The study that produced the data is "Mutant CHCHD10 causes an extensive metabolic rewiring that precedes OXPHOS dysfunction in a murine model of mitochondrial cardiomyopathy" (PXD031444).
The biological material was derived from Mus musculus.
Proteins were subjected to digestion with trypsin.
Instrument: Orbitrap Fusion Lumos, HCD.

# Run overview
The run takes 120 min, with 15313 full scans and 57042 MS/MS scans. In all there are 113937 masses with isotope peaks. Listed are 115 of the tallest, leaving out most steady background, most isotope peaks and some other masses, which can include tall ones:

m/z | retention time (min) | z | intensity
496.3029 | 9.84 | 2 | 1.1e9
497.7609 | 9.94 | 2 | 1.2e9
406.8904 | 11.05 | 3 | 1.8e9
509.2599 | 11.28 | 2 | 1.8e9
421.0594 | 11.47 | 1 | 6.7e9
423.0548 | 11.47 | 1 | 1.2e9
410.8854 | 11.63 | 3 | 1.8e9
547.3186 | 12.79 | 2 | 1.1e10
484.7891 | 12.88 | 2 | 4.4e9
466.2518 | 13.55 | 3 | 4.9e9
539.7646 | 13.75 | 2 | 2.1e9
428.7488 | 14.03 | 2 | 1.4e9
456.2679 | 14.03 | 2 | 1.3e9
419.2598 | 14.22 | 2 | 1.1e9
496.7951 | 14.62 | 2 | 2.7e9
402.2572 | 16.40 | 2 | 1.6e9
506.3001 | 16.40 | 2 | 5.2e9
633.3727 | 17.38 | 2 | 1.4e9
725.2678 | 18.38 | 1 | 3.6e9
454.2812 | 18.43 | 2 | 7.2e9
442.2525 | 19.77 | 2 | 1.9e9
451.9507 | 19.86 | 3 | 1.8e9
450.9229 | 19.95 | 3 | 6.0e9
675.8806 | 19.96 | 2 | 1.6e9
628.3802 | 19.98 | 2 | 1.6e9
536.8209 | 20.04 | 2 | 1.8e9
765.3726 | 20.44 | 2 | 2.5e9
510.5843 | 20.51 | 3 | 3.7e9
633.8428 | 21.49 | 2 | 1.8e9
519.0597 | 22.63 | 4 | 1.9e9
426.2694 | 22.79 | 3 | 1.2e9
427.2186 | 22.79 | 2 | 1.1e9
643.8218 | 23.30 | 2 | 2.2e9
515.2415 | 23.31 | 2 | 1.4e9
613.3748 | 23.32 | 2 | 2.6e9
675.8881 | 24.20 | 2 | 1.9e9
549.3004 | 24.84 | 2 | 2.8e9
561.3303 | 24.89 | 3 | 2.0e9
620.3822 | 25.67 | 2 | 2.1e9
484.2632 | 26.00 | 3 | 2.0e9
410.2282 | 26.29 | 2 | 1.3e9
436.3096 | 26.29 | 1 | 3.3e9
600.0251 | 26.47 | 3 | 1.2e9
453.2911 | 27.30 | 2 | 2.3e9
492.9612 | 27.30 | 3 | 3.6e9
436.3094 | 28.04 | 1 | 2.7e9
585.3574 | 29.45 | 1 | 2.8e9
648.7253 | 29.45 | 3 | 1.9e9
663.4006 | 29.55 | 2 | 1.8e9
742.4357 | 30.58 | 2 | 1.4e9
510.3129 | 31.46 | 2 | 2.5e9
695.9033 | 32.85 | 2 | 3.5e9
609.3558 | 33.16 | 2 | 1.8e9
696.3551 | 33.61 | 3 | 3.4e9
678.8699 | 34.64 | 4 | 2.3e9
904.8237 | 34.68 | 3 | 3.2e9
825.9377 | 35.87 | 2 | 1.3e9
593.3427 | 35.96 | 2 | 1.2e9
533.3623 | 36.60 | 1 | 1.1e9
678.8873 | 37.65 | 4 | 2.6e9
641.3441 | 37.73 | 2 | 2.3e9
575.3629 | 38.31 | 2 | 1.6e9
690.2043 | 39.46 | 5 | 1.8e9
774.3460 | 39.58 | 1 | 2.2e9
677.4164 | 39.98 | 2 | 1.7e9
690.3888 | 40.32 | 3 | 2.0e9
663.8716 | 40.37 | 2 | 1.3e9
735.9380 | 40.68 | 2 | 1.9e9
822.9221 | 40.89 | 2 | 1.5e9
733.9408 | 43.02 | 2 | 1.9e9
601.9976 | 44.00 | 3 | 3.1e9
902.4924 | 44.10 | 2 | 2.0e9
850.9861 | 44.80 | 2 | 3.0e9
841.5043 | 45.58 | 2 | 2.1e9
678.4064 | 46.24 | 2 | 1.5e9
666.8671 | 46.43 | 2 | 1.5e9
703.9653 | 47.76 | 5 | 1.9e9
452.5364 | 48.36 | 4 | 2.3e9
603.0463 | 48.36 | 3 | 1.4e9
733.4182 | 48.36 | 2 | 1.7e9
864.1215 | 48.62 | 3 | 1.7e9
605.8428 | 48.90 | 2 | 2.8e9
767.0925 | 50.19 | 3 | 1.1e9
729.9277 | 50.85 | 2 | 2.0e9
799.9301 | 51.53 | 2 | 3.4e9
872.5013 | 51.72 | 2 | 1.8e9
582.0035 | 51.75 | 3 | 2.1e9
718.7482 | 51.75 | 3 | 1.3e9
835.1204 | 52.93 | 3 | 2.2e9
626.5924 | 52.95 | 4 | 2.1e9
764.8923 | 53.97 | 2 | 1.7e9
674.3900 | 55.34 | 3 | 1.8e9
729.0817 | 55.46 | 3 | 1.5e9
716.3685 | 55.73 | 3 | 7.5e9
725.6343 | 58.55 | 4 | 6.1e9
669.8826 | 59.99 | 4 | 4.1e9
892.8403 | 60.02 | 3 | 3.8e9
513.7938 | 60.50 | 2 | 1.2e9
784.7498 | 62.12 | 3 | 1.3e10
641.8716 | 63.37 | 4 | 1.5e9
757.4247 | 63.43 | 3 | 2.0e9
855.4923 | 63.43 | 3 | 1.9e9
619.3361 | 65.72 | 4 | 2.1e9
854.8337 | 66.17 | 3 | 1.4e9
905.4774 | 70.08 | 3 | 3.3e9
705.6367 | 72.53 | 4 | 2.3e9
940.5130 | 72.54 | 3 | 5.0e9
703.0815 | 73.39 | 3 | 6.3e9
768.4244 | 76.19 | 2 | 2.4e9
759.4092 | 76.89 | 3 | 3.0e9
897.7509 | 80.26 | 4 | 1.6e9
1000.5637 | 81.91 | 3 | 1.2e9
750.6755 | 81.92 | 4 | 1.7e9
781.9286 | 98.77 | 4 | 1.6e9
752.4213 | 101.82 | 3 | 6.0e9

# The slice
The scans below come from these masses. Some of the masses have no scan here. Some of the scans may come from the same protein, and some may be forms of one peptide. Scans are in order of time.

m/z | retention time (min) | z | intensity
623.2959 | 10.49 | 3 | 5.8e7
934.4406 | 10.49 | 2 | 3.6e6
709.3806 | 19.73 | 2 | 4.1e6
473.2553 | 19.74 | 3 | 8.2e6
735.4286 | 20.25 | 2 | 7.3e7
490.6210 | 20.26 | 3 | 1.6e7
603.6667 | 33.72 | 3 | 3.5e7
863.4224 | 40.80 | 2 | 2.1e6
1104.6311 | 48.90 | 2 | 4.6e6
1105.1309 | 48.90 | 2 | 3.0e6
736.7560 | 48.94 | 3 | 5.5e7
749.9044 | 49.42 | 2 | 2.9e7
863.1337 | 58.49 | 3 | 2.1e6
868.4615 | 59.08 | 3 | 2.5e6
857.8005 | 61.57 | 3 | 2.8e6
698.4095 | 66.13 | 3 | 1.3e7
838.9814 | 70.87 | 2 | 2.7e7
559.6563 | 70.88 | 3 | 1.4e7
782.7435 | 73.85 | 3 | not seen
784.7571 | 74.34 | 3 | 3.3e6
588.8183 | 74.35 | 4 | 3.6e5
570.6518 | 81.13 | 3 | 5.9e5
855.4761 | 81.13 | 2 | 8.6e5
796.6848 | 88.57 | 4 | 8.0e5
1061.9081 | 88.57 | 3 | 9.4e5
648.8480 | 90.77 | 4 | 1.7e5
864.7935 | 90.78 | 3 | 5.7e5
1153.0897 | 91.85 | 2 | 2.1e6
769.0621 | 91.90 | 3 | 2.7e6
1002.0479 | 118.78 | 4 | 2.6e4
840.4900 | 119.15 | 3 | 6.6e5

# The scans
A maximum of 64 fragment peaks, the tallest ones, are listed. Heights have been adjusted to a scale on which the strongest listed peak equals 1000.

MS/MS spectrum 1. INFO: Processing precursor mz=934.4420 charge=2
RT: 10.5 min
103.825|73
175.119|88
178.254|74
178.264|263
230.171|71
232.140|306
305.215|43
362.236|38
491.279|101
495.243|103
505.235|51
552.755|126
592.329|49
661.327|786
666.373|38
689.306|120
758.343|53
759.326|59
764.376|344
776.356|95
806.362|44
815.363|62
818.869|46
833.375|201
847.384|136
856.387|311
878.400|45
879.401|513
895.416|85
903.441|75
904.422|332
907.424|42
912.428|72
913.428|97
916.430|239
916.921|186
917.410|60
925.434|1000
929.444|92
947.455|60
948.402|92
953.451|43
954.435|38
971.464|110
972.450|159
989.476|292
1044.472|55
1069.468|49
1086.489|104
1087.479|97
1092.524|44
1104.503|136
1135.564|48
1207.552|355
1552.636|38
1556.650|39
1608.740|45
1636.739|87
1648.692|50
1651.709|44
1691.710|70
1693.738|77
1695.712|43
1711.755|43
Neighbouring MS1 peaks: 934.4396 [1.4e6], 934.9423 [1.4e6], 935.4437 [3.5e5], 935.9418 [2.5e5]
Best match: (tmtpro)-GETGDDGRDGVGSEGR, 99%
Assignments: 175.119 [y1], 232.140 [y2], 305.215 [intact tag], 362.236 [b1], 491.279 [b2], 495.243 [y10++], 505.235 [y5], 552.755 [y11++], 592.329 [b3], 661.327 [y7], 689.306 [y14++], 758.343 [y8-H2O], 759.326 [y8-NH3], 764.376 [b5], 776.356 [y8], 818.869 [b14++], 847.384 [b15++], 879.401 [b6], 925.434 [precursor-H2O++], 971.464 [y10-H2O], 972.450 [y10-NH3], 989.476 [y10], 1086.489 [y11-H2O], 1087.479 [y11-NH3], 1092.524 [b8], 1104.503 [y11], 1207.552 [b9], 1608.740 [a14], 1636.739 [b14]

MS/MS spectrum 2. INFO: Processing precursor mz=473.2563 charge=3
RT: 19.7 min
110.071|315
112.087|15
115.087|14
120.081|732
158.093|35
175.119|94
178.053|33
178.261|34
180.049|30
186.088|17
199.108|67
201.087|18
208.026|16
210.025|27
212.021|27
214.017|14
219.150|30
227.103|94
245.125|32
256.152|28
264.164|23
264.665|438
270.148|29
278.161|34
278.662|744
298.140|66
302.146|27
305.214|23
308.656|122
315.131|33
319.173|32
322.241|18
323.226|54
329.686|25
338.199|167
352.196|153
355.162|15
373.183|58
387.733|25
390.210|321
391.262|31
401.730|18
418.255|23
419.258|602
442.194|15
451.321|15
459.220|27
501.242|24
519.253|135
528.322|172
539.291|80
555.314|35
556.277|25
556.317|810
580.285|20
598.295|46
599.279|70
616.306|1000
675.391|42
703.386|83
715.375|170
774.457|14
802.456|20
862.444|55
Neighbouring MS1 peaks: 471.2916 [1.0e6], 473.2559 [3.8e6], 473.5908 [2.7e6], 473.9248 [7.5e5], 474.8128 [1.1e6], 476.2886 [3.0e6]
Best match: (tmtpro)-NHFVPEAGSR, 99%
Assignments: 110.071 [imm H], 112.087 [imm R-NH3], 120.081 [imm F], 158.093 [y1-NH3], 175.119 [y1], 199.108 [PE-CO internal], 201.087 [EA internal], 227.103 [PE internal], 245.125 [y2-NH3], 270.148 [b2-NH3++], 278.662 [b2++], 298.140 [PEA internal], 302.146 [y3-NH3], 305.214 [intact tag], 308.656 [y6++], 319.173 [y3], 352.196 [b3++], 355.162 [PEAG internal], 373.183 [y4-NH3], 390.210 [y4], 391.262 [a1], 401.730 [b4++], 419.258 [b1], 442.194 [PEAGS internal], 501.242 [y5-H2O], 519.253 [y5], 528.322 [a2], 539.291 [b2-NH3], 556.317 [b2], 598.295 [y6-H2O], 599.279 [y6-NH3], 616.306 [y6], 675.391 [a3], 703.386 [b3], 715.375 [y7], 774.457 [a4], 802.456 [b4], 862.444 [y8]

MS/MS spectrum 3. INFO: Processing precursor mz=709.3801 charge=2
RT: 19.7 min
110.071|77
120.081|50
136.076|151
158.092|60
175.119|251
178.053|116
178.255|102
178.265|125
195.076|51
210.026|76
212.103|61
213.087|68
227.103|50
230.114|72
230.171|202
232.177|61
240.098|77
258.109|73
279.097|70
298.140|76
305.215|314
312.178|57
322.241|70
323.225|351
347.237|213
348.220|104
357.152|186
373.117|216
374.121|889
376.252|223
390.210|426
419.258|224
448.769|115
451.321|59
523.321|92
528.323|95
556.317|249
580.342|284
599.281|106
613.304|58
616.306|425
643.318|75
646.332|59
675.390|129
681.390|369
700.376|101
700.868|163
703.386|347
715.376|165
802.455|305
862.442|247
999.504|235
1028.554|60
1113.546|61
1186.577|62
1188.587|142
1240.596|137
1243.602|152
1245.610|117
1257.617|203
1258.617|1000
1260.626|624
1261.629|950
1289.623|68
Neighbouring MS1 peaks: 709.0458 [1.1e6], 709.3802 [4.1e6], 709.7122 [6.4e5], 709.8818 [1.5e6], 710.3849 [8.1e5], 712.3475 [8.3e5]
The same neutral mass as scan 2, in a different charge state and at about the same time. The peaks in common include that scan's b2, b3, b4, y1, y4, y6, y7 and y8.
Best match: (tmtpro)-NHFVPEAGSR, 99%
Assignments: 110.071 [imm H], 120.081 [imm F], 158.092 [y1-NH3], 175.119 [y1], 240.098 [EAG-H2O internal], 258.109 [EAG internal], 298.140 [PEA internal], 305.215 [intact tag], 390.210 [y4], 419.258 [b1], 528.323 [a2], 556.317 [b2], 599.281 [y6-NH3], 616.306 [y6], 675.390 [a3], 700.376 [precursor-H2O++], 700.868 [precursor-NH3++], 703.386 [b3], 715.376 [y7], 802.455 [b4], 862.442 [y8], 999.504 [y9], 1028.554 [b6]

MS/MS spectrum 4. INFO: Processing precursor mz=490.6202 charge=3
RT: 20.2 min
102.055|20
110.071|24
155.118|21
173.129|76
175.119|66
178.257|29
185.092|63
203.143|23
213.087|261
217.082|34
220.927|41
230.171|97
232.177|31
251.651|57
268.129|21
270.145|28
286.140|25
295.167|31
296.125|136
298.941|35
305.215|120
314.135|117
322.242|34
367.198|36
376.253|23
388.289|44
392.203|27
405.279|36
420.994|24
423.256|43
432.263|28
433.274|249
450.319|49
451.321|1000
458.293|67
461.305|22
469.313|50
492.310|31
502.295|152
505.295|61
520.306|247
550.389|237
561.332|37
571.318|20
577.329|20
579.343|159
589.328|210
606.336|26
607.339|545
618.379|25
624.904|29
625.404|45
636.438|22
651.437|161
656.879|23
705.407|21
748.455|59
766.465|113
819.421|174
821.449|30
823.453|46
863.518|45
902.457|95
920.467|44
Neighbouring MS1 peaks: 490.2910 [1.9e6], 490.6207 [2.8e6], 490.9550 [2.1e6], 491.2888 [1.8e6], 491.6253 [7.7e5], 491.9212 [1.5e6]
Best match: (tmtpro)-QSSPDTVK(tmtpro), 99%
Assignments: 185.092 [SP internal], 213.087 [PD internal], 217.082 [DT internal], 296.125 [PDT-H2O internal], 305.215 [intact tag], 314.135 [PDT internal], 405.279 [a1], 423.256 [y5-H2O++], 432.263 [y5++], 433.274 [b1], 451.321 [y1], 492.310 [a2], 502.295 [b2-H2O], 520.306 [b2], 550.389 [y2], 579.343 [a3], 589.328 [b3-H2O], 607.339 [b3], 651.437 [y3], 748.455 [y4-H2O], 766.465 [y4], 819.421 [b5], 863.518 [y5], 902.457 [b6-H2O], 920.467 [b6]

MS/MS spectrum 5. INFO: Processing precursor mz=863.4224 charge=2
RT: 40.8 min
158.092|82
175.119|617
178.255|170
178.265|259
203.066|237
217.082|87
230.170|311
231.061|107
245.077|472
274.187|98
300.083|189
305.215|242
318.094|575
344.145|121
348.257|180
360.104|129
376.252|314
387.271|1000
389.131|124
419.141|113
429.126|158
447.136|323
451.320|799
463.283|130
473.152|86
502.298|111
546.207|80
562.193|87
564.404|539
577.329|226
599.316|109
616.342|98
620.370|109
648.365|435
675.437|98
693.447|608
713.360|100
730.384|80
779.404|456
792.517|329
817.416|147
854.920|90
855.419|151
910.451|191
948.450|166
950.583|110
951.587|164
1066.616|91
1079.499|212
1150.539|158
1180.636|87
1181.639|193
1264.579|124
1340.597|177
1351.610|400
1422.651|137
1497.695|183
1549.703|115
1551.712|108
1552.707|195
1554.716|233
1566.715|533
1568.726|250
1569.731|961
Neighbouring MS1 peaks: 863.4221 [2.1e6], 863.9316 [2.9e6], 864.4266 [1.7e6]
Best match: SDDEVDDSAVELK(tmtpro), 99%
Assignments: 203.066 [b2], 300.083 [b3-H2O], 305.215 [intact tag], 318.094 [b3], 344.145 [DEV internal], 360.104 [DDE internal], 389.131 [DDSA internal], 419.141 [a4], 429.126 [b4-H2O], 447.136 [b4], 451.320 [y1], 546.207 [b5], 564.404 [y2], 675.437 [y3-H2O], 693.447 [y3], 792.517 [y4], 950.583 [y6], 1180.636 [y8]

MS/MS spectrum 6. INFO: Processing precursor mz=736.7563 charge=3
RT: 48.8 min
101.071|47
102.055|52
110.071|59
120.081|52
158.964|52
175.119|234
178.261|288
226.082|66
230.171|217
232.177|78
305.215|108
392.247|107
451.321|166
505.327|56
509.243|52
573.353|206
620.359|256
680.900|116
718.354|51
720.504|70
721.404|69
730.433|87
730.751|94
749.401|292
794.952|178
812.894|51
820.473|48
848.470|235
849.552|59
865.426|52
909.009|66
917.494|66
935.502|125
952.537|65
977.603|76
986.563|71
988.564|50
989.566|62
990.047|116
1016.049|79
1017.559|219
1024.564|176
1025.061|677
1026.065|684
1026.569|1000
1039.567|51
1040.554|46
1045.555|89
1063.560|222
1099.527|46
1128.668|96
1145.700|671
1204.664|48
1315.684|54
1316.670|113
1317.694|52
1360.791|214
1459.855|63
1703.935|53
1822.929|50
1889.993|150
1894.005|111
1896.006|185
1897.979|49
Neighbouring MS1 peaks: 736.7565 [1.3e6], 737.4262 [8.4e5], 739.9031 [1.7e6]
Best match: (tmtpro)-SLDEVSQPAQELK(tmtpro)R, 99%
Assignments: 101.071 [imm Q], 102.055 [imm E], 175.119 [y1], 305.215 [intact tag], 392.247 [b1], 505.327 [b2], 573.353 [y7++], 620.359 [b3], 680.900 [y9++], 720.504 [y3], 721.404 [a4], 730.433 [y10++], 730.751 [precursor-H2O+++], 749.401 [b4], 794.952 [y11++], 820.473 [a5], 848.470 [b5], 849.552 [y4], 909.009 [y13++], 917.494 [b6-H2O], 935.502 [b6], 977.603 [y5], 1045.555 [b7-H2O], 1063.560 [b7], 1128.668 [y7-NH3], 1145.700 [y7], 1360.791 [y9], 1459.855 [y10], 1703.935 [y12]

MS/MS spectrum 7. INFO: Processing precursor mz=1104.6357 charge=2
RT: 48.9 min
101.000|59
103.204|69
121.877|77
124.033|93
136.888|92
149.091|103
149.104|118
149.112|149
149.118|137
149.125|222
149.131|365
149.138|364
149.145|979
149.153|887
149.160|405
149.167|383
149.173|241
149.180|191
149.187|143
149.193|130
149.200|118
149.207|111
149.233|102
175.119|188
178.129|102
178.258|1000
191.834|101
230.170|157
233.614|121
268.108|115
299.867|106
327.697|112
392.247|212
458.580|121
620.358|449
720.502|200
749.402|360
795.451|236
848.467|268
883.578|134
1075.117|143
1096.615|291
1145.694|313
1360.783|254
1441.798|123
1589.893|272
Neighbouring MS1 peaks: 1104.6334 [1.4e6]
Same neutral mass as scan 6, at another charge and at about the same time. The peaks in common include scan 6's b1, b3, b4, b5, y1, y3, y7 and y9.
Best match: (tmtpro)-SLDEVSQPAQELK(tmtpro)R, 90%
Assignments: 175.119 [y1], 392.247 [b1], 620.358 [b3], 720.502 [y3], 749.402 [b4], 848.467 [b5], 1145.694 [y7], 1360.783 [y9]

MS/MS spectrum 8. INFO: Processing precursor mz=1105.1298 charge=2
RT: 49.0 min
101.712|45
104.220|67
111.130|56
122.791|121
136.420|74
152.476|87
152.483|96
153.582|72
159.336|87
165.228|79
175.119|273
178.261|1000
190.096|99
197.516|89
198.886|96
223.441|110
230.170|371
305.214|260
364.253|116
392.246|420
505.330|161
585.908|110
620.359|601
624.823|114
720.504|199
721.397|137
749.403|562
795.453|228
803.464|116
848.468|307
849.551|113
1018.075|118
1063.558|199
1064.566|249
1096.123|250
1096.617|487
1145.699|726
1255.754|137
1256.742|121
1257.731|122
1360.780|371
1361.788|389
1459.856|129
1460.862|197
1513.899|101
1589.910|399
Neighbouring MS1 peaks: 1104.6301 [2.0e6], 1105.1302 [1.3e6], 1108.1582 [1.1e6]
Best match: (tmtpro)-SLDEVSQPAQELK(tmtpro)R selected as M+1, 99%
Assignments: 175.119 [y1], 305.214 [intact tag], 364.253 [a1], 392.246 [b1], 505.330 [b2], 620.359 [b3], 720.504 [y3], 749.403 [b4], 848.468 [b5], 849.551 [y4], 1063.558 [b7], 1064.566 [b7 isotope], 1096.123 [precursor-NH3++], 1096.617 [precursor-NH3++ isotope], 1145.699 [y7], 1255.754 [y8-H2O], 1360.780 [y9], 1361.788 [y9 isotope], 1459.856 [y10], 1460.862 [y10 isotope]

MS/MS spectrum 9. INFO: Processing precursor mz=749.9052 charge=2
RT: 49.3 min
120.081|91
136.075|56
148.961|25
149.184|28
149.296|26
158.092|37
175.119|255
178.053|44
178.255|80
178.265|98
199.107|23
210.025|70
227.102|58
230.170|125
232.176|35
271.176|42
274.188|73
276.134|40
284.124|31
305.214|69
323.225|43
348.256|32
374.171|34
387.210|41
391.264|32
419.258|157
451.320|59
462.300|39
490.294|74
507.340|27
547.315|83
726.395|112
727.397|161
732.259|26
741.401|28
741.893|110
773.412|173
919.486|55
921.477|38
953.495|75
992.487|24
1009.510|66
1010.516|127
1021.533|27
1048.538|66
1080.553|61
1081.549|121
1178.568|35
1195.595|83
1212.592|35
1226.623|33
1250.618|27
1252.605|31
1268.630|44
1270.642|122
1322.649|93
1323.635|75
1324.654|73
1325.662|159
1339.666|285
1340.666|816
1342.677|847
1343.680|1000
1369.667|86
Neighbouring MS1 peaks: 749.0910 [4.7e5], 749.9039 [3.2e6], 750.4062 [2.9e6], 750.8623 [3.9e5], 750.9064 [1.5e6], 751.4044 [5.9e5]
Best match: (tmtpro)-NAGPEFQYIR, 99%
Assignments: 120.081 [imm F], 136.075 [imm Y], 158.092 [y1-NH3], 175.119 [y1], 271.176 [y2-NH3], 305.214 [intact tag], 391.264 [a1], 419.258 [b1], 462.300 [a2], 490.294 [b2], 547.315 [b3], 726.395 [y5], 773.412 [b5], 992.487 [y8-NH3], 1009.510 [y8], 1048.538 [b7], 1080.553 [y9]

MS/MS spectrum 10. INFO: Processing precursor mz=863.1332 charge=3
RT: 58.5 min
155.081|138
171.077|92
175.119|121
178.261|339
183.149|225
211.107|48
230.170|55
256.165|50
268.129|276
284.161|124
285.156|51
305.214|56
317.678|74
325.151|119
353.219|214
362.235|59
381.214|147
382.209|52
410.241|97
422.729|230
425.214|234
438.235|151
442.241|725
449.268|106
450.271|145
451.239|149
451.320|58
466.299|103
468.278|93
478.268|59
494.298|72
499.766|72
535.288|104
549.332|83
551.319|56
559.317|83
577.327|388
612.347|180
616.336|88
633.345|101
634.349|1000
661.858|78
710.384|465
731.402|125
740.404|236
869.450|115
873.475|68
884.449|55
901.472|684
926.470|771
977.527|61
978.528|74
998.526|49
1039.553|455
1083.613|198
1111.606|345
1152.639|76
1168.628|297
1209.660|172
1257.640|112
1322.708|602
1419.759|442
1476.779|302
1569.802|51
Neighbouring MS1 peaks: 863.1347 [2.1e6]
Best match: (tmtpro)-GSQGPP(ox)GPIGPP(ox)GLIGEQGIP(ox)GPR, 70%; else another sequence or form, 30%
Assignments: 155.081 [GP internal], 171.077 [P(ox)G internal], 175.119 [y1], 211.107 [PP(ox) internal], 268.129 [GPP(ox) internal], 284.161 [P(ox)GL internal], 305.214 [intact tag], 325.151 [GPP(ox)G internal], 362.235 [b1], 381.214 [P(ox)GPI internal], 425.214 [y4-NH3], 438.235 [P(ox)GPIG internal], 442.241 [y4], 449.268 [b2], 478.268 [PP(ox)GPI internal], 494.298 [PP(ox)GLI internal], 535.288 [PP(ox)GPIG internal], 549.332 [a3], 551.319 [PP(ox)GLIG internal], 559.317 [b3-H2O], 577.327 [b3], 612.347 [y6], 616.336 [b4-H2O], 634.349 [b4], 661.858 [y13++], 710.384 [y14++], 731.402 [b5], 740.404 [y7], 869.450 [y8], 873.475 [a7], 884.449 [b7-NH3], 901.472 [b7], 926.470 [y9], 977.527 [y20++], 998.526 [b8], 1039.553 [y10], 1083.613 [a9], 1111.606 [b9], 1152.639 [y11], 1168.628 [b10], 1209.660 [y12], 1322.708 [y13], 1419.759 [y14], 1476.779 [y15]

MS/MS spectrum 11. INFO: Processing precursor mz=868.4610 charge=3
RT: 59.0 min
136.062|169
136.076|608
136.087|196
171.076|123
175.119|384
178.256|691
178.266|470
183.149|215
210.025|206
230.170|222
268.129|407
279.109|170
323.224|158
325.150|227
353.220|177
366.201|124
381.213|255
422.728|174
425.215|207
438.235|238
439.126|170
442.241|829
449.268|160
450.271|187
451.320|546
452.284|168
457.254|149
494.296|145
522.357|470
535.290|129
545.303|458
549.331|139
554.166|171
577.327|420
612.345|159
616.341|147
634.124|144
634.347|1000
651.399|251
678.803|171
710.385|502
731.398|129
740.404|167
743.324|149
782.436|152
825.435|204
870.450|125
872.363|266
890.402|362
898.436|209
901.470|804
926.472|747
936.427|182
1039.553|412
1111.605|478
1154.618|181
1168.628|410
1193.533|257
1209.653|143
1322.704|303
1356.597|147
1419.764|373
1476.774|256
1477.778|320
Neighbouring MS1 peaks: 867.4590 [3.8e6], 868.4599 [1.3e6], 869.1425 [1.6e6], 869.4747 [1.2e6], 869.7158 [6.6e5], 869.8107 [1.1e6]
Best match: (tmtpro)-GSQGPP(ox)GPIGP(ox)P(ox)GLIGEQGIP(ox)GPR, 65%; else (tmtpro)-GSQGPP(ox)GP(ox)IGPP(ox)GLIGEQGIP(ox)GPR, 5%; else another sequence or form, 30%
Assignments (top candidate): 175.119 [y1], 268.129 [GPP(ox) internal], 325.150 [GPP(ox)G internal], 381.213 [P(ox)GPI internal], 425.215 [y4-NH3], 438.235 [P(ox)GPIG internal], 442.241 [y4], 449.268 [b2], 535.290 [PP(ox)GPIG internal], 549.331 [a3], 577.327 [b3], 612.345 [y6], 616.341 [b4-H2O], 634.347 [b4], 731.398 [b5], 740.404 [y7], 901.470 [b7], 926.472 [y9], 1039.553 [y10], 1111.605 [b9], 1168.628 [b10], 1209.653 [y12], 1322.704 [y13]

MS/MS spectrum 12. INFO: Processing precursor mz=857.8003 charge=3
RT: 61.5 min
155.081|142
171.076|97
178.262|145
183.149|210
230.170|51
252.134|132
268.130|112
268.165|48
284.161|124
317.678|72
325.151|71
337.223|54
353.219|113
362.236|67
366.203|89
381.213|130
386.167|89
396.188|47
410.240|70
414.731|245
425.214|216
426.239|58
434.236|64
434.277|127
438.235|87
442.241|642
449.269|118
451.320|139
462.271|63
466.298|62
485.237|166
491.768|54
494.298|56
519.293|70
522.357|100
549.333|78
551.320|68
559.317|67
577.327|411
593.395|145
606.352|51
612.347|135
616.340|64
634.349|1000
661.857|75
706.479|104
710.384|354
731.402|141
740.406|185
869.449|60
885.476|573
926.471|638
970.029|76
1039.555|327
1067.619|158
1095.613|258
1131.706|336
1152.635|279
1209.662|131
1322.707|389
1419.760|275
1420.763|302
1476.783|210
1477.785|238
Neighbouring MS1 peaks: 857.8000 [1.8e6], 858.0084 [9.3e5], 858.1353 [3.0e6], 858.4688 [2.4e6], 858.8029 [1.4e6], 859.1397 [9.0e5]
Best match: (tmtpro)-GSQGPPGPIGPP(ox)GLIGEQGIP(ox)GPR, 70%; else another sequence or form, 30%
Assignments: 155.081 [GP internal], 171.076 [P(ox)G internal], 252.134 [GPP internal], 268.130 [GPP(ox) internal], 268.165 [GPI internal], 284.161 [P(ox)GL internal], 325.151 [GPP(ox)G internal], 362.236 [b1], 381.213 [IGPP(ox) internal], 425.214 [y4-NH3], 442.241 [y4], 449.269 [b2], 462.271 [PPGPI internal], 494.298 [PP(ox)GLI internal], 519.293 [PPGPIG internal], 549.333 [a3], 551.320 [PP(ox)GLIG internal], 559.317 [b3-H2O], 577.327 [b3], 606.352 [a4], 612.347 [y6], 616.340 [b4-H2O], 634.349 [b4], 661.857 [y13++], 710.384 [y14++], 731.402 [b5], 740.406 [y7], 869.449 [y8], 885.476 [b7], 926.471 [y9], 1039.555 [y10], 1067.619 [a9], 1095.613 [b9], 1152.635 [b10], 1209.662 [y12], 1322.707 [y13], 1419.760 [b13], 1420.763 [b13 isotope], 1476.783 [y15], 1477.785 [y15 isotope]

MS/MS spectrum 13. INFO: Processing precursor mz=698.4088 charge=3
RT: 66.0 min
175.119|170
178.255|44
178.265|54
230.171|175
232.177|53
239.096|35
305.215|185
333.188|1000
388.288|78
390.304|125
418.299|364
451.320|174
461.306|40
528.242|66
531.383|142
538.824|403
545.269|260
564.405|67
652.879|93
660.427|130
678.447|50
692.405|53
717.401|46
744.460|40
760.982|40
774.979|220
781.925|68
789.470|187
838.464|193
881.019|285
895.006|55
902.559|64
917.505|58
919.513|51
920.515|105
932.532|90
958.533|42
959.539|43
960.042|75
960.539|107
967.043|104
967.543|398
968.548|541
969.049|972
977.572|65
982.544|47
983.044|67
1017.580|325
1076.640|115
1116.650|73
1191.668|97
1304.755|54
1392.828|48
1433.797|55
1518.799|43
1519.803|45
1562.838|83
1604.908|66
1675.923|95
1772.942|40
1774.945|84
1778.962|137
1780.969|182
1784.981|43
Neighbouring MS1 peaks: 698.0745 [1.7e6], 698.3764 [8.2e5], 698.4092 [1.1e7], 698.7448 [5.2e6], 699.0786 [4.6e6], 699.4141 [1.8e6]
Best match: (tmtpro)-IIEELDVK(tmtpro)PDGTR, 99%
Assignments: 175.119 [y1], 305.215 [intact tag], 333.188 [y3], 390.304 [a1], 418.299 [b1], 528.242 [y5-NH3], 531.383 [b2], 538.824 [y7++], 545.269 [y5], 652.879 [y9++], 660.427 [b3], 692.405 [precursor-H2O+++], 717.401 [y10++], 744.460 [DVK(tmtpro)P internal], 774.979 [b8++], 781.925 [y11++], 789.470 [b4], 838.464 [y12++], 881.019 [b10++], 902.559 [b5], 960.539 [y6-NH3], 977.572 [y6], 1017.580 [b6], 1076.640 [y7], 1116.650 [b7], 1191.668 [y8], 1304.755 [y9], 1433.797 [y10], 1562.838 [y11], 1675.923 [y12]

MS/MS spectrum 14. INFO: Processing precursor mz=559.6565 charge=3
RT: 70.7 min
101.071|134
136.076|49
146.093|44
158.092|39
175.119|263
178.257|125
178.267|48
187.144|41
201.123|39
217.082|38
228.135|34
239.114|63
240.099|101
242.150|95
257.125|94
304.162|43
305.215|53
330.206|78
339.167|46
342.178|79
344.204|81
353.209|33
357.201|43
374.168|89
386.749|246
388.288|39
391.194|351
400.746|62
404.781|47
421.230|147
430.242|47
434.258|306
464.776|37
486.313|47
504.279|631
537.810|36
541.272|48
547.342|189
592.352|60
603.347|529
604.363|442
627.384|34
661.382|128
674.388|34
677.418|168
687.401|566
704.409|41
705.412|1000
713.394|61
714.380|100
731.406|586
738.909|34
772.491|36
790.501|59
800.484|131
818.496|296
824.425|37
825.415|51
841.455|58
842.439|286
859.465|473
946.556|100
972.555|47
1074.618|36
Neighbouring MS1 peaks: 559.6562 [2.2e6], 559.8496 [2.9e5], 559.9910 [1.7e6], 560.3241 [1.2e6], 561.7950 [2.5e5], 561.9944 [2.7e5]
Best match: (tmtpro)-ELGTIQQVISER, 99%
Assignments: 101.071 [imm Q], 158.092 [y1-NH3], 175.119 [y1], 201.123 [IS internal], 217.082 [SE internal], 228.135 [QV internal], 242.150 [IQ internal], 257.125 [QQ internal], 304.162 [y2], 305.215 [intact tag], 357.201 [y6-H2O++], 374.168 [y3-NH3], 391.194 [y3], 421.230 [y7-H2O++], 434.258 [b1], 504.279 [y4], 547.342 [b2], 603.347 [y5], 604.363 [b3], 677.418 [a4], 687.401 [b4-H2O], 705.412 [b4], 713.394 [y6-H2O], 714.380 [y6-NH3], 731.406 [y6], 790.501 [a5], 800.484 [b5-H2O], 818.496 [b5], 841.455 [y7-H2O], 842.439 [y7-NH3], 859.465 [y7], 946.556 [b6], 972.555 [y8], 1074.618 [b7]

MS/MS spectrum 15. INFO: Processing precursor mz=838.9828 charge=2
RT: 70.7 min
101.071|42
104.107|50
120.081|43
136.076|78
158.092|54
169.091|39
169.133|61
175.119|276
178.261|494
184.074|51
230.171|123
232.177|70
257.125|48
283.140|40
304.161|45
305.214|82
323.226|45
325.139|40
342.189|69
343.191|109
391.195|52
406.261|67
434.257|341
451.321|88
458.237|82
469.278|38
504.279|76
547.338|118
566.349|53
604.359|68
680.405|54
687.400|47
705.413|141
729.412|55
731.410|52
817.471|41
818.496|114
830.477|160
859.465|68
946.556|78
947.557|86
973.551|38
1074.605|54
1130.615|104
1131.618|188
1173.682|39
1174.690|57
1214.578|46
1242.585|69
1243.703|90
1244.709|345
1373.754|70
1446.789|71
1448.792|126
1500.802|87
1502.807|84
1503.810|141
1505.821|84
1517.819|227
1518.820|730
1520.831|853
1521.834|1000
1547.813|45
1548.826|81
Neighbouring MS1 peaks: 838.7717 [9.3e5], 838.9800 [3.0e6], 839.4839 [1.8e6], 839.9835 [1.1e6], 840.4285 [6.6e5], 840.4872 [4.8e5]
The same neutral mass as scan 14, at another charge and at about the same time. Shared peaks include that scan's b6, b7, y1, y2, y3, y4, y6 and y7.
Best match: (tmtpro)-ELGTIQQVISER, 99%
Assignments: 101.071 [imm Q], 158.092 [y1-NH3], 175.119 [y1], 304.161 [y2], 305.214 [intact tag], 391.195 [y3], 406.261 [a1], 434.257 [b1], 469.278 [IQQV internal], 504.279 [y4], 547.338 [b2], 604.359 [b3], 687.400 [b4-H2O], 705.413 [b4], 731.410 [y6], 818.496 [b5], 859.465 [y7], 946.556 [b6], 947.557 [b6 isotope], 1074.605 [b7], 1130.615 [y10], 1173.682 [b8], 1243.703 [y11]

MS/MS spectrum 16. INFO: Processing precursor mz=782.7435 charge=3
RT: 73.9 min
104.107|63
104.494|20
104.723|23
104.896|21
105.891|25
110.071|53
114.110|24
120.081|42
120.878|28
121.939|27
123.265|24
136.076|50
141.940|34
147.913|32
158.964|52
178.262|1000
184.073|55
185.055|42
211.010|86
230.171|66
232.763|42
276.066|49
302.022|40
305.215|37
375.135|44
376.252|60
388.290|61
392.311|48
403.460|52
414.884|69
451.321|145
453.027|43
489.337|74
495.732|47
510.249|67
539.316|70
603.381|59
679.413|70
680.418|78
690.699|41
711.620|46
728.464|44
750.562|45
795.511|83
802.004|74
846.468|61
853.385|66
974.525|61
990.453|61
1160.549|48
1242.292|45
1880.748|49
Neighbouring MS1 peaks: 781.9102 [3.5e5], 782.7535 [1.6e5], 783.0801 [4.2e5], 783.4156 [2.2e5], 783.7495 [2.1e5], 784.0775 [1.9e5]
Best match: (tmtpro)-ALNQDQVIAVHIDN(deam)GFMR, 95%
Assignments: 110.071 [imm H], 120.081 [imm F], 305.215 [intact tag], 376.252 [b1], 489.337 [b2], 495.732 [y8++], 510.249 [y4], 603.381 [b3], 846.468 [b5], 853.385 [y7], 974.525 [b6], 990.453 [y8], 1160.549 [y10]

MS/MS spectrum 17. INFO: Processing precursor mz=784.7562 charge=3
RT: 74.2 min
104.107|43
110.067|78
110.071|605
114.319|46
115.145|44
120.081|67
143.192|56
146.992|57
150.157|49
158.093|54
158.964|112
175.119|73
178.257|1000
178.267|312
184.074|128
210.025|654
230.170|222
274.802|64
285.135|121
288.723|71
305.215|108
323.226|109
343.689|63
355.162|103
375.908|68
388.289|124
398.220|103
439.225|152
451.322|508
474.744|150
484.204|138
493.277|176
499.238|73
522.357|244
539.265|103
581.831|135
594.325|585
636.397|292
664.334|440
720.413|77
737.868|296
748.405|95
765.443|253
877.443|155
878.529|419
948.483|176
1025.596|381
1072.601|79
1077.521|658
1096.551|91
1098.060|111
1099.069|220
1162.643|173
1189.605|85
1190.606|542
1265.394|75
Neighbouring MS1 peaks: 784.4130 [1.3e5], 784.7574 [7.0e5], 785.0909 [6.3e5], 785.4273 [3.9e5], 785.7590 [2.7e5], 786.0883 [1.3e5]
Best match: (tmtpro)-GMTPGEAEIHFLENAK(tmtpro), 99%
Assignments: 110.071 [imm H], 120.081 [imm F], 285.135 [HF internal], 305.215 [intact tag], 355.162 [PGEA internal], 398.220 [IHF internal], 451.322 [y1], 484.204 [PGEAE internal], 493.277 [b2], 522.357 [y2], 581.831 [y7++], 594.325 [b3], 636.397 [y3], 664.334 [b10++], 737.868 [b11++], 748.405 [b5], 765.443 [y4], 877.443 [b6], 878.529 [y5], 948.483 [b7], 1025.596 [y6], 1077.521 [b8], 1162.643 [y7], 1190.606 [b9]

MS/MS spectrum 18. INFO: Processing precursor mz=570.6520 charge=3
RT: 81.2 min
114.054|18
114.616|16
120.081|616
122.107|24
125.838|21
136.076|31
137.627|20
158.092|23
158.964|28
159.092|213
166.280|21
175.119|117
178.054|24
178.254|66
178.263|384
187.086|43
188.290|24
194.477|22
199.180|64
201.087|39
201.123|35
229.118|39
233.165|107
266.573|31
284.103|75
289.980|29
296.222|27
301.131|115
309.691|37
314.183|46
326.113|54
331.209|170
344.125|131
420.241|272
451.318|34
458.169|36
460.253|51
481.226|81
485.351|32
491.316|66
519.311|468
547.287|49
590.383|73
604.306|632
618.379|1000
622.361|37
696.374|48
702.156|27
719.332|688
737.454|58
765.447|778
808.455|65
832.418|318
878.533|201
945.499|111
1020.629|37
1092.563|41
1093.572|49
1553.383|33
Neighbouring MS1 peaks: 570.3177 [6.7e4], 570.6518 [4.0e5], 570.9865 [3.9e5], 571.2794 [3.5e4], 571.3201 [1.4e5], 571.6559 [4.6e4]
Best match: (tmtpro)-DVVFLIDGSEGVR, 99%
Assignments: 120.081 [imm F], 158.092 [y1-NH3], 175.119 [y1], 201.123 [ID-CO internal], 229.118 [ID internal], 314.183 [y3-NH3], 331.209 [y3], 420.241 [b1], 460.253 [y4], 491.316 [a2], 519.311 [b2], 547.287 [y5], 590.383 [a3], 604.306 [y6], 618.379 [b3], 719.332 [y7], 737.454 [a4], 765.447 [b4], 832.418 [y8], 878.533 [b5], 945.499 [y9], 1092.563 [y10], 1093.572 [y10 isotope]

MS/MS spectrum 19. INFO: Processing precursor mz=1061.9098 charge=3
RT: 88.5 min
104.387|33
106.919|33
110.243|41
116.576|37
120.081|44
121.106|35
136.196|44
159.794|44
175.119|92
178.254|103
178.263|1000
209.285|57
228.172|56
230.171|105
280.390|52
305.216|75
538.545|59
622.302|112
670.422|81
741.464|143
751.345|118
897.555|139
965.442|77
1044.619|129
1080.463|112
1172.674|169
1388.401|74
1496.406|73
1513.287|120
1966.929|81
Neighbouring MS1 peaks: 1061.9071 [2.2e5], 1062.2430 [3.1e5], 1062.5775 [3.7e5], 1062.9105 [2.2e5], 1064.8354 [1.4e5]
Best match: (tmtpro)-SDDEVDDSAVELK(tmtpro)QFGVAPLTIAR, 90%
Assignments: 120.081 [imm F], 175.119 [y1], 305.216 [intact tag], 622.302 [b3], 670.422 [y6], 741.464 [y7], 751.345 [b4], 897.555 [y9], 965.442 [b6], 1044.619 [y10], 1080.463 [b7], 1172.674 [y11]

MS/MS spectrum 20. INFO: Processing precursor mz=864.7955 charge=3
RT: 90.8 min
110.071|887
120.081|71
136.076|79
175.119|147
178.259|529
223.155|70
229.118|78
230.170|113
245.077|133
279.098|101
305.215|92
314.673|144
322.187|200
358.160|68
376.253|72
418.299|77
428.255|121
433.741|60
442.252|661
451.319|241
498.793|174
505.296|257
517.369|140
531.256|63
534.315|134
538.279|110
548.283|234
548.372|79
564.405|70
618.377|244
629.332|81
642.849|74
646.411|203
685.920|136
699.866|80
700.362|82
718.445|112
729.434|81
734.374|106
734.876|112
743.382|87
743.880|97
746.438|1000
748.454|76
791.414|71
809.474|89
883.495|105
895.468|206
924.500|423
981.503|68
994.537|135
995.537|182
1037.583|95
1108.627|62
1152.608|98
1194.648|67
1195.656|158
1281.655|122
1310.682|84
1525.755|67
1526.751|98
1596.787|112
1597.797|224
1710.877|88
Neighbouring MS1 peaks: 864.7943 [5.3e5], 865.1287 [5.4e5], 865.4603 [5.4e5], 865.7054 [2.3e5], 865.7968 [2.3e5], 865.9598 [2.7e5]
Best match: (tmtpro)-AELQHIATDDSLVFTVPEFR, 99%
Assignments: 110.071 [imm H], 120.081 [imm F], 175.119 [y1], 305.215 [intact tag], 322.187 [y2], 376.253 [b1], 433.741 [b5-NH3++], 442.252 [b5++], 498.793 [b6++], 505.296 [b2], 531.256 [y4-NH3], 534.315 [b7++], 548.283 [y4], 618.377 [b3], 699.866 [b10++], 700.362 [b10++ isotope], 718.445 [a4], 734.374 [b11-H2O++], 734.876 [b11-H2O++ isotope], 743.382 [b11++], 743.880 [b11++ isotope], 746.438 [b4], 791.414 [b12-NH3++], 883.495 [b5], 895.468 [y7], 994.537 [y8], 1194.648 [y10], 1525.755 [y13], 1526.751 [y13 isotope], 1596.787 [y14]

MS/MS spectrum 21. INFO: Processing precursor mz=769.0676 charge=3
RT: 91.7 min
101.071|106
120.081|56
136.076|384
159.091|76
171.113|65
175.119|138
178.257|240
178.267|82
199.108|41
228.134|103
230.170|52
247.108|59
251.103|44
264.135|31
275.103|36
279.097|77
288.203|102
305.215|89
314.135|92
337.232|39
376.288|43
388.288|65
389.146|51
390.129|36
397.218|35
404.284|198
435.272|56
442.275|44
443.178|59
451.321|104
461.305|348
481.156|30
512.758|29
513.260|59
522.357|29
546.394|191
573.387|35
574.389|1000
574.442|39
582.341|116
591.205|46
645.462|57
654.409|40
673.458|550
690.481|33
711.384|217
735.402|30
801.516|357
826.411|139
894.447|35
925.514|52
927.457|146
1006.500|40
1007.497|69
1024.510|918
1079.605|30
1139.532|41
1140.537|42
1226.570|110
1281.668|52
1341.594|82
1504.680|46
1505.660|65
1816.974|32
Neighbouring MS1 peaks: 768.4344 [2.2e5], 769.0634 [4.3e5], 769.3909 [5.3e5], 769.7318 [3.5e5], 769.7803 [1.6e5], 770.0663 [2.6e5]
Best match: (tmtpro)-VGLVQYN(deam)SDPTDEFFLR, 90%
Assignments: 101.071 [imm Q], 120.081 [imm F], 136.076 [imm Y], 171.113 [GL internal], 175.119 [y1], 199.108 [PT internal], 228.134 [VQ internal], 251.103 [YN(deam)-CO internal], 279.097 [YN(deam) internal], 288.203 [y2], 305.215 [intact tag], 314.135 [DPT internal], 376.288 [a1], 404.284 [b1], 435.272 [y3], 443.178 [PTDE internal], 461.305 [b2], 481.156 [YN(deam)SD internal], 512.758 [y8++], 546.394 [a3], 574.389 [b3], 582.341 [y4], 645.462 [a4], 673.458 [b4], 711.384 [y5], 801.516 [b5], 826.411 [y6], 927.457 [y7], 1006.500 [y8-H2O], 1024.510 [y8], 1079.605 [b7], 1139.532 [y9], 1140.537 [y9 isotope], 1226.570 [y10], 1281.668 [b9], 1341.594 [y11]

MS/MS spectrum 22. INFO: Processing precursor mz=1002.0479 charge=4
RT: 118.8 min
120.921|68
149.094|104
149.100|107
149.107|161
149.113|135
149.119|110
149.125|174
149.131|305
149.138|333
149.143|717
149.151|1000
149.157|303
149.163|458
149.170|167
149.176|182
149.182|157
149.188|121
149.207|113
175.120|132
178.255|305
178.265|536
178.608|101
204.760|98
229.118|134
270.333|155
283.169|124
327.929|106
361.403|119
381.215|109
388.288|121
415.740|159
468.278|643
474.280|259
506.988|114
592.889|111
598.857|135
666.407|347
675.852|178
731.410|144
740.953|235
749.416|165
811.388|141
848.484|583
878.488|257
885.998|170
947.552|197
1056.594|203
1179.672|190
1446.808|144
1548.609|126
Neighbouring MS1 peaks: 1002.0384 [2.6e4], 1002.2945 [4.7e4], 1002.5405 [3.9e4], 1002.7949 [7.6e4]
Best match: (tmtpro)-YPPSVVESDAADIVFLIDSSDAVK(tmtpro)PDGIAHIR, 90%
Assignments: 175.120 [y1], 381.215 [PPSV internal], 468.278 [b1], 666.407 [y6], 731.410 [b4-H2O], 740.953 [y11++], 749.416 [b4], 848.484 [b5], 878.488 [y8], 947.552 [b6]

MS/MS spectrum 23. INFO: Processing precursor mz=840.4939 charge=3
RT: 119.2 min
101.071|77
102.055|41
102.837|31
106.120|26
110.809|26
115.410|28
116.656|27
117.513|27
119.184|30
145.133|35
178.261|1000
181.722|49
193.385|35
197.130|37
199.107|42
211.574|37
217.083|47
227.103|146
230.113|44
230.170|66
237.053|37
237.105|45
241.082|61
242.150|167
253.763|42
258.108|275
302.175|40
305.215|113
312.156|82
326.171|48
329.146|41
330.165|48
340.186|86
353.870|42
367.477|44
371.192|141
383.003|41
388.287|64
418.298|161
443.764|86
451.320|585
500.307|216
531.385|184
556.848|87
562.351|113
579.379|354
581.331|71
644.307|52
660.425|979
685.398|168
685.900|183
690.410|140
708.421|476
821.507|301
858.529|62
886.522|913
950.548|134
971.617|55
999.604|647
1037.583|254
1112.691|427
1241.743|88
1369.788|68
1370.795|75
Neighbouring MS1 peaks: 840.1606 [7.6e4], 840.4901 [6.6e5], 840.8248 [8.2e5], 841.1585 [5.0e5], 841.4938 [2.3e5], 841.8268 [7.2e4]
Best match: (tmtpro)-LLEPELLQEISEIEQK(tmtpro), 90%
Assignments: 101.071 [imm Q], 102.055 [imm E], 199.107 [EP-CO internal], 217.083 [SE internal], 227.103 [EP internal], 230.113 [QE-CO internal], 242.150 [LQ internal], 258.108 [QE internal], 305.215 [intact tag], 312.156 [EIS-H2O internal], 330.165 [EIS internal], 340.186 [LEP internal], 371.192 [LQE internal], 418.298 [b1], 451.320 [y1], 531.385 [b2], 562.351 [y2-NH3], 579.379 [y2], 581.331 [PELLQ internal], 660.425 [b3], 690.410 [y3-H2O], 708.421 [y3], 821.507 [y4], 858.529 [a5], 886.522 [b5], 950.548 [y5], 999.604 [b6], 1037.583 [y6], 1112.691 [b7], 1369.788 [b9], 1370.795 [b9 isotope]

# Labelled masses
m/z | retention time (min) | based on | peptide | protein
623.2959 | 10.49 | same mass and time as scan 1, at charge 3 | (tmtpro)-GETGDDGRDGVGSEGR | Col6a3
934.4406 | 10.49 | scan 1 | (tmtpro)-GETGDDGRDGVGSEGR | Col6a3
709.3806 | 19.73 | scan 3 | (tmtpro)-NHFVPEAGSR | Col6a3
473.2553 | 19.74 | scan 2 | (tmtpro)-NHFVPEAGSR | Col6a3
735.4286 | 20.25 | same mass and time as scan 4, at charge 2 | (tmtpro)-QSSPDTVK(tmtpro) | Col6a3
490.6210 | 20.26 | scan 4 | (tmtpro)-QSSPDTVK(tmtpro) | Col6a3
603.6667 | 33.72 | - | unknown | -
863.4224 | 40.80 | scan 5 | SDDEVDDSAVELK(tmtpro) | Col6a3
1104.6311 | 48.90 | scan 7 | (tmtpro)-SLDEVSQPAQELK(tmtpro)R | Col6a3
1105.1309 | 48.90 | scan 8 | (tmtpro)-SLDEVSQPAQELK(tmtpro)R selected as M+1 | Col6a3
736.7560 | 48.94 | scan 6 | (tmtpro)-SLDEVSQPAQELK(tmtpro)R | Col6a3
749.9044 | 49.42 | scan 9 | (tmtpro)-NAGPEFQYIR | Col6a3
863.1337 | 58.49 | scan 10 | (tmtpro)-GSQGPP(ox)GPIGPP(ox)GLIGEQGIP(ox)GPR (uncertain) | Col6a3, if the peptide is right
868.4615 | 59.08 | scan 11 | (tmtpro)-GSQGPP(ox)GPIGP(ox)P(ox)GLIGEQGIP(ox)GPR (uncertain) | Col6a3, if the peptide is right
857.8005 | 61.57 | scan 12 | (tmtpro)-GSQGPPGPIGPP(ox)GLIGEQGIP(ox)GPR (uncertain) | Col6a3, if the peptide is right
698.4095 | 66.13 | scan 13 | (tmtpro)-IIEELDVK(tmtpro)PDGTR | Col6a3
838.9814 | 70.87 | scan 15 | (tmtpro)-ELGTIQQVISER | Col6a3
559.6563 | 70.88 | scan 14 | (tmtpro)-ELGTIQQVISER | Col6a3
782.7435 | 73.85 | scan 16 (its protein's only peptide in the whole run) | (tmtpro)-ALNQDQVIAVHIDN(deam)GFMR | Gmps (rests on one peptide)
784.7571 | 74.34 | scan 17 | (tmtpro)-GMTPGEAEIHFLENAK(tmtpro) | Epb41l1
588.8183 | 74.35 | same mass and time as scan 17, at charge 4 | (tmtpro)-GMTPGEAEIHFLENAK(tmtpro) | Epb41l1
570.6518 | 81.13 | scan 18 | (tmtpro)-DVVFLIDGSEGVR | Col6a3
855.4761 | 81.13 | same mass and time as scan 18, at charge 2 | (tmtpro)-DVVFLIDGSEGVR | Col6a3
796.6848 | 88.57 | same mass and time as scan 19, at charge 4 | (tmtpro)-SDDEVDDSAVELK(tmtpro)QFGVAPLTIAR | Col6a3
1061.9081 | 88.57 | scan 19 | (tmtpro)-SDDEVDDSAVELK(tmtpro)QFGVAPLTIAR | Col6a3
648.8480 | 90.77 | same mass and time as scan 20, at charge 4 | (tmtpro)-AELQHIATDDSLVFTVPEFR | Col6a3
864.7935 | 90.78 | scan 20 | (tmtpro)-AELQHIATDDSLVFTVPEFR | Col6a3
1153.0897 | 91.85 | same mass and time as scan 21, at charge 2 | (tmtpro)-VGLVQYN(deam)SDPTDEFFLR | Col6a3
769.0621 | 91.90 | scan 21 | (tmtpro)-VGLVQYN(deam)SDPTDEFFLR | Col6a3
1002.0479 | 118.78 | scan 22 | (tmtpro)-YPPSVVESDAADIVFLIDSSDAVK(tmtpro)PDGIAHIR | Col6a3
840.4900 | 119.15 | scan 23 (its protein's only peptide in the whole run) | (tmtpro)-LLEPELLQEISEIEQK(tmtpro) | Dtx3l (rests on one peptide)

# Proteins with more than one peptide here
- Scans 1, 2, 3, 4, 5, 6, 7, 8, 9, 13, 14, 15, 18, 19, 20, 21 and 22: 13 peptides of Collagen alpha-3(VI) chain (Col6a3, E9PWQ3). These scans cover residues 386-405, 560-573, 861-873, 1026-1038, 1190-1201, 1240-1249, 1345-1368, 1422-1453, 1675-1691, 1726-1735, 1936-1943 and 2288-2303 of its 3284 residues. Scans 10, 11 and 12 may belong here too.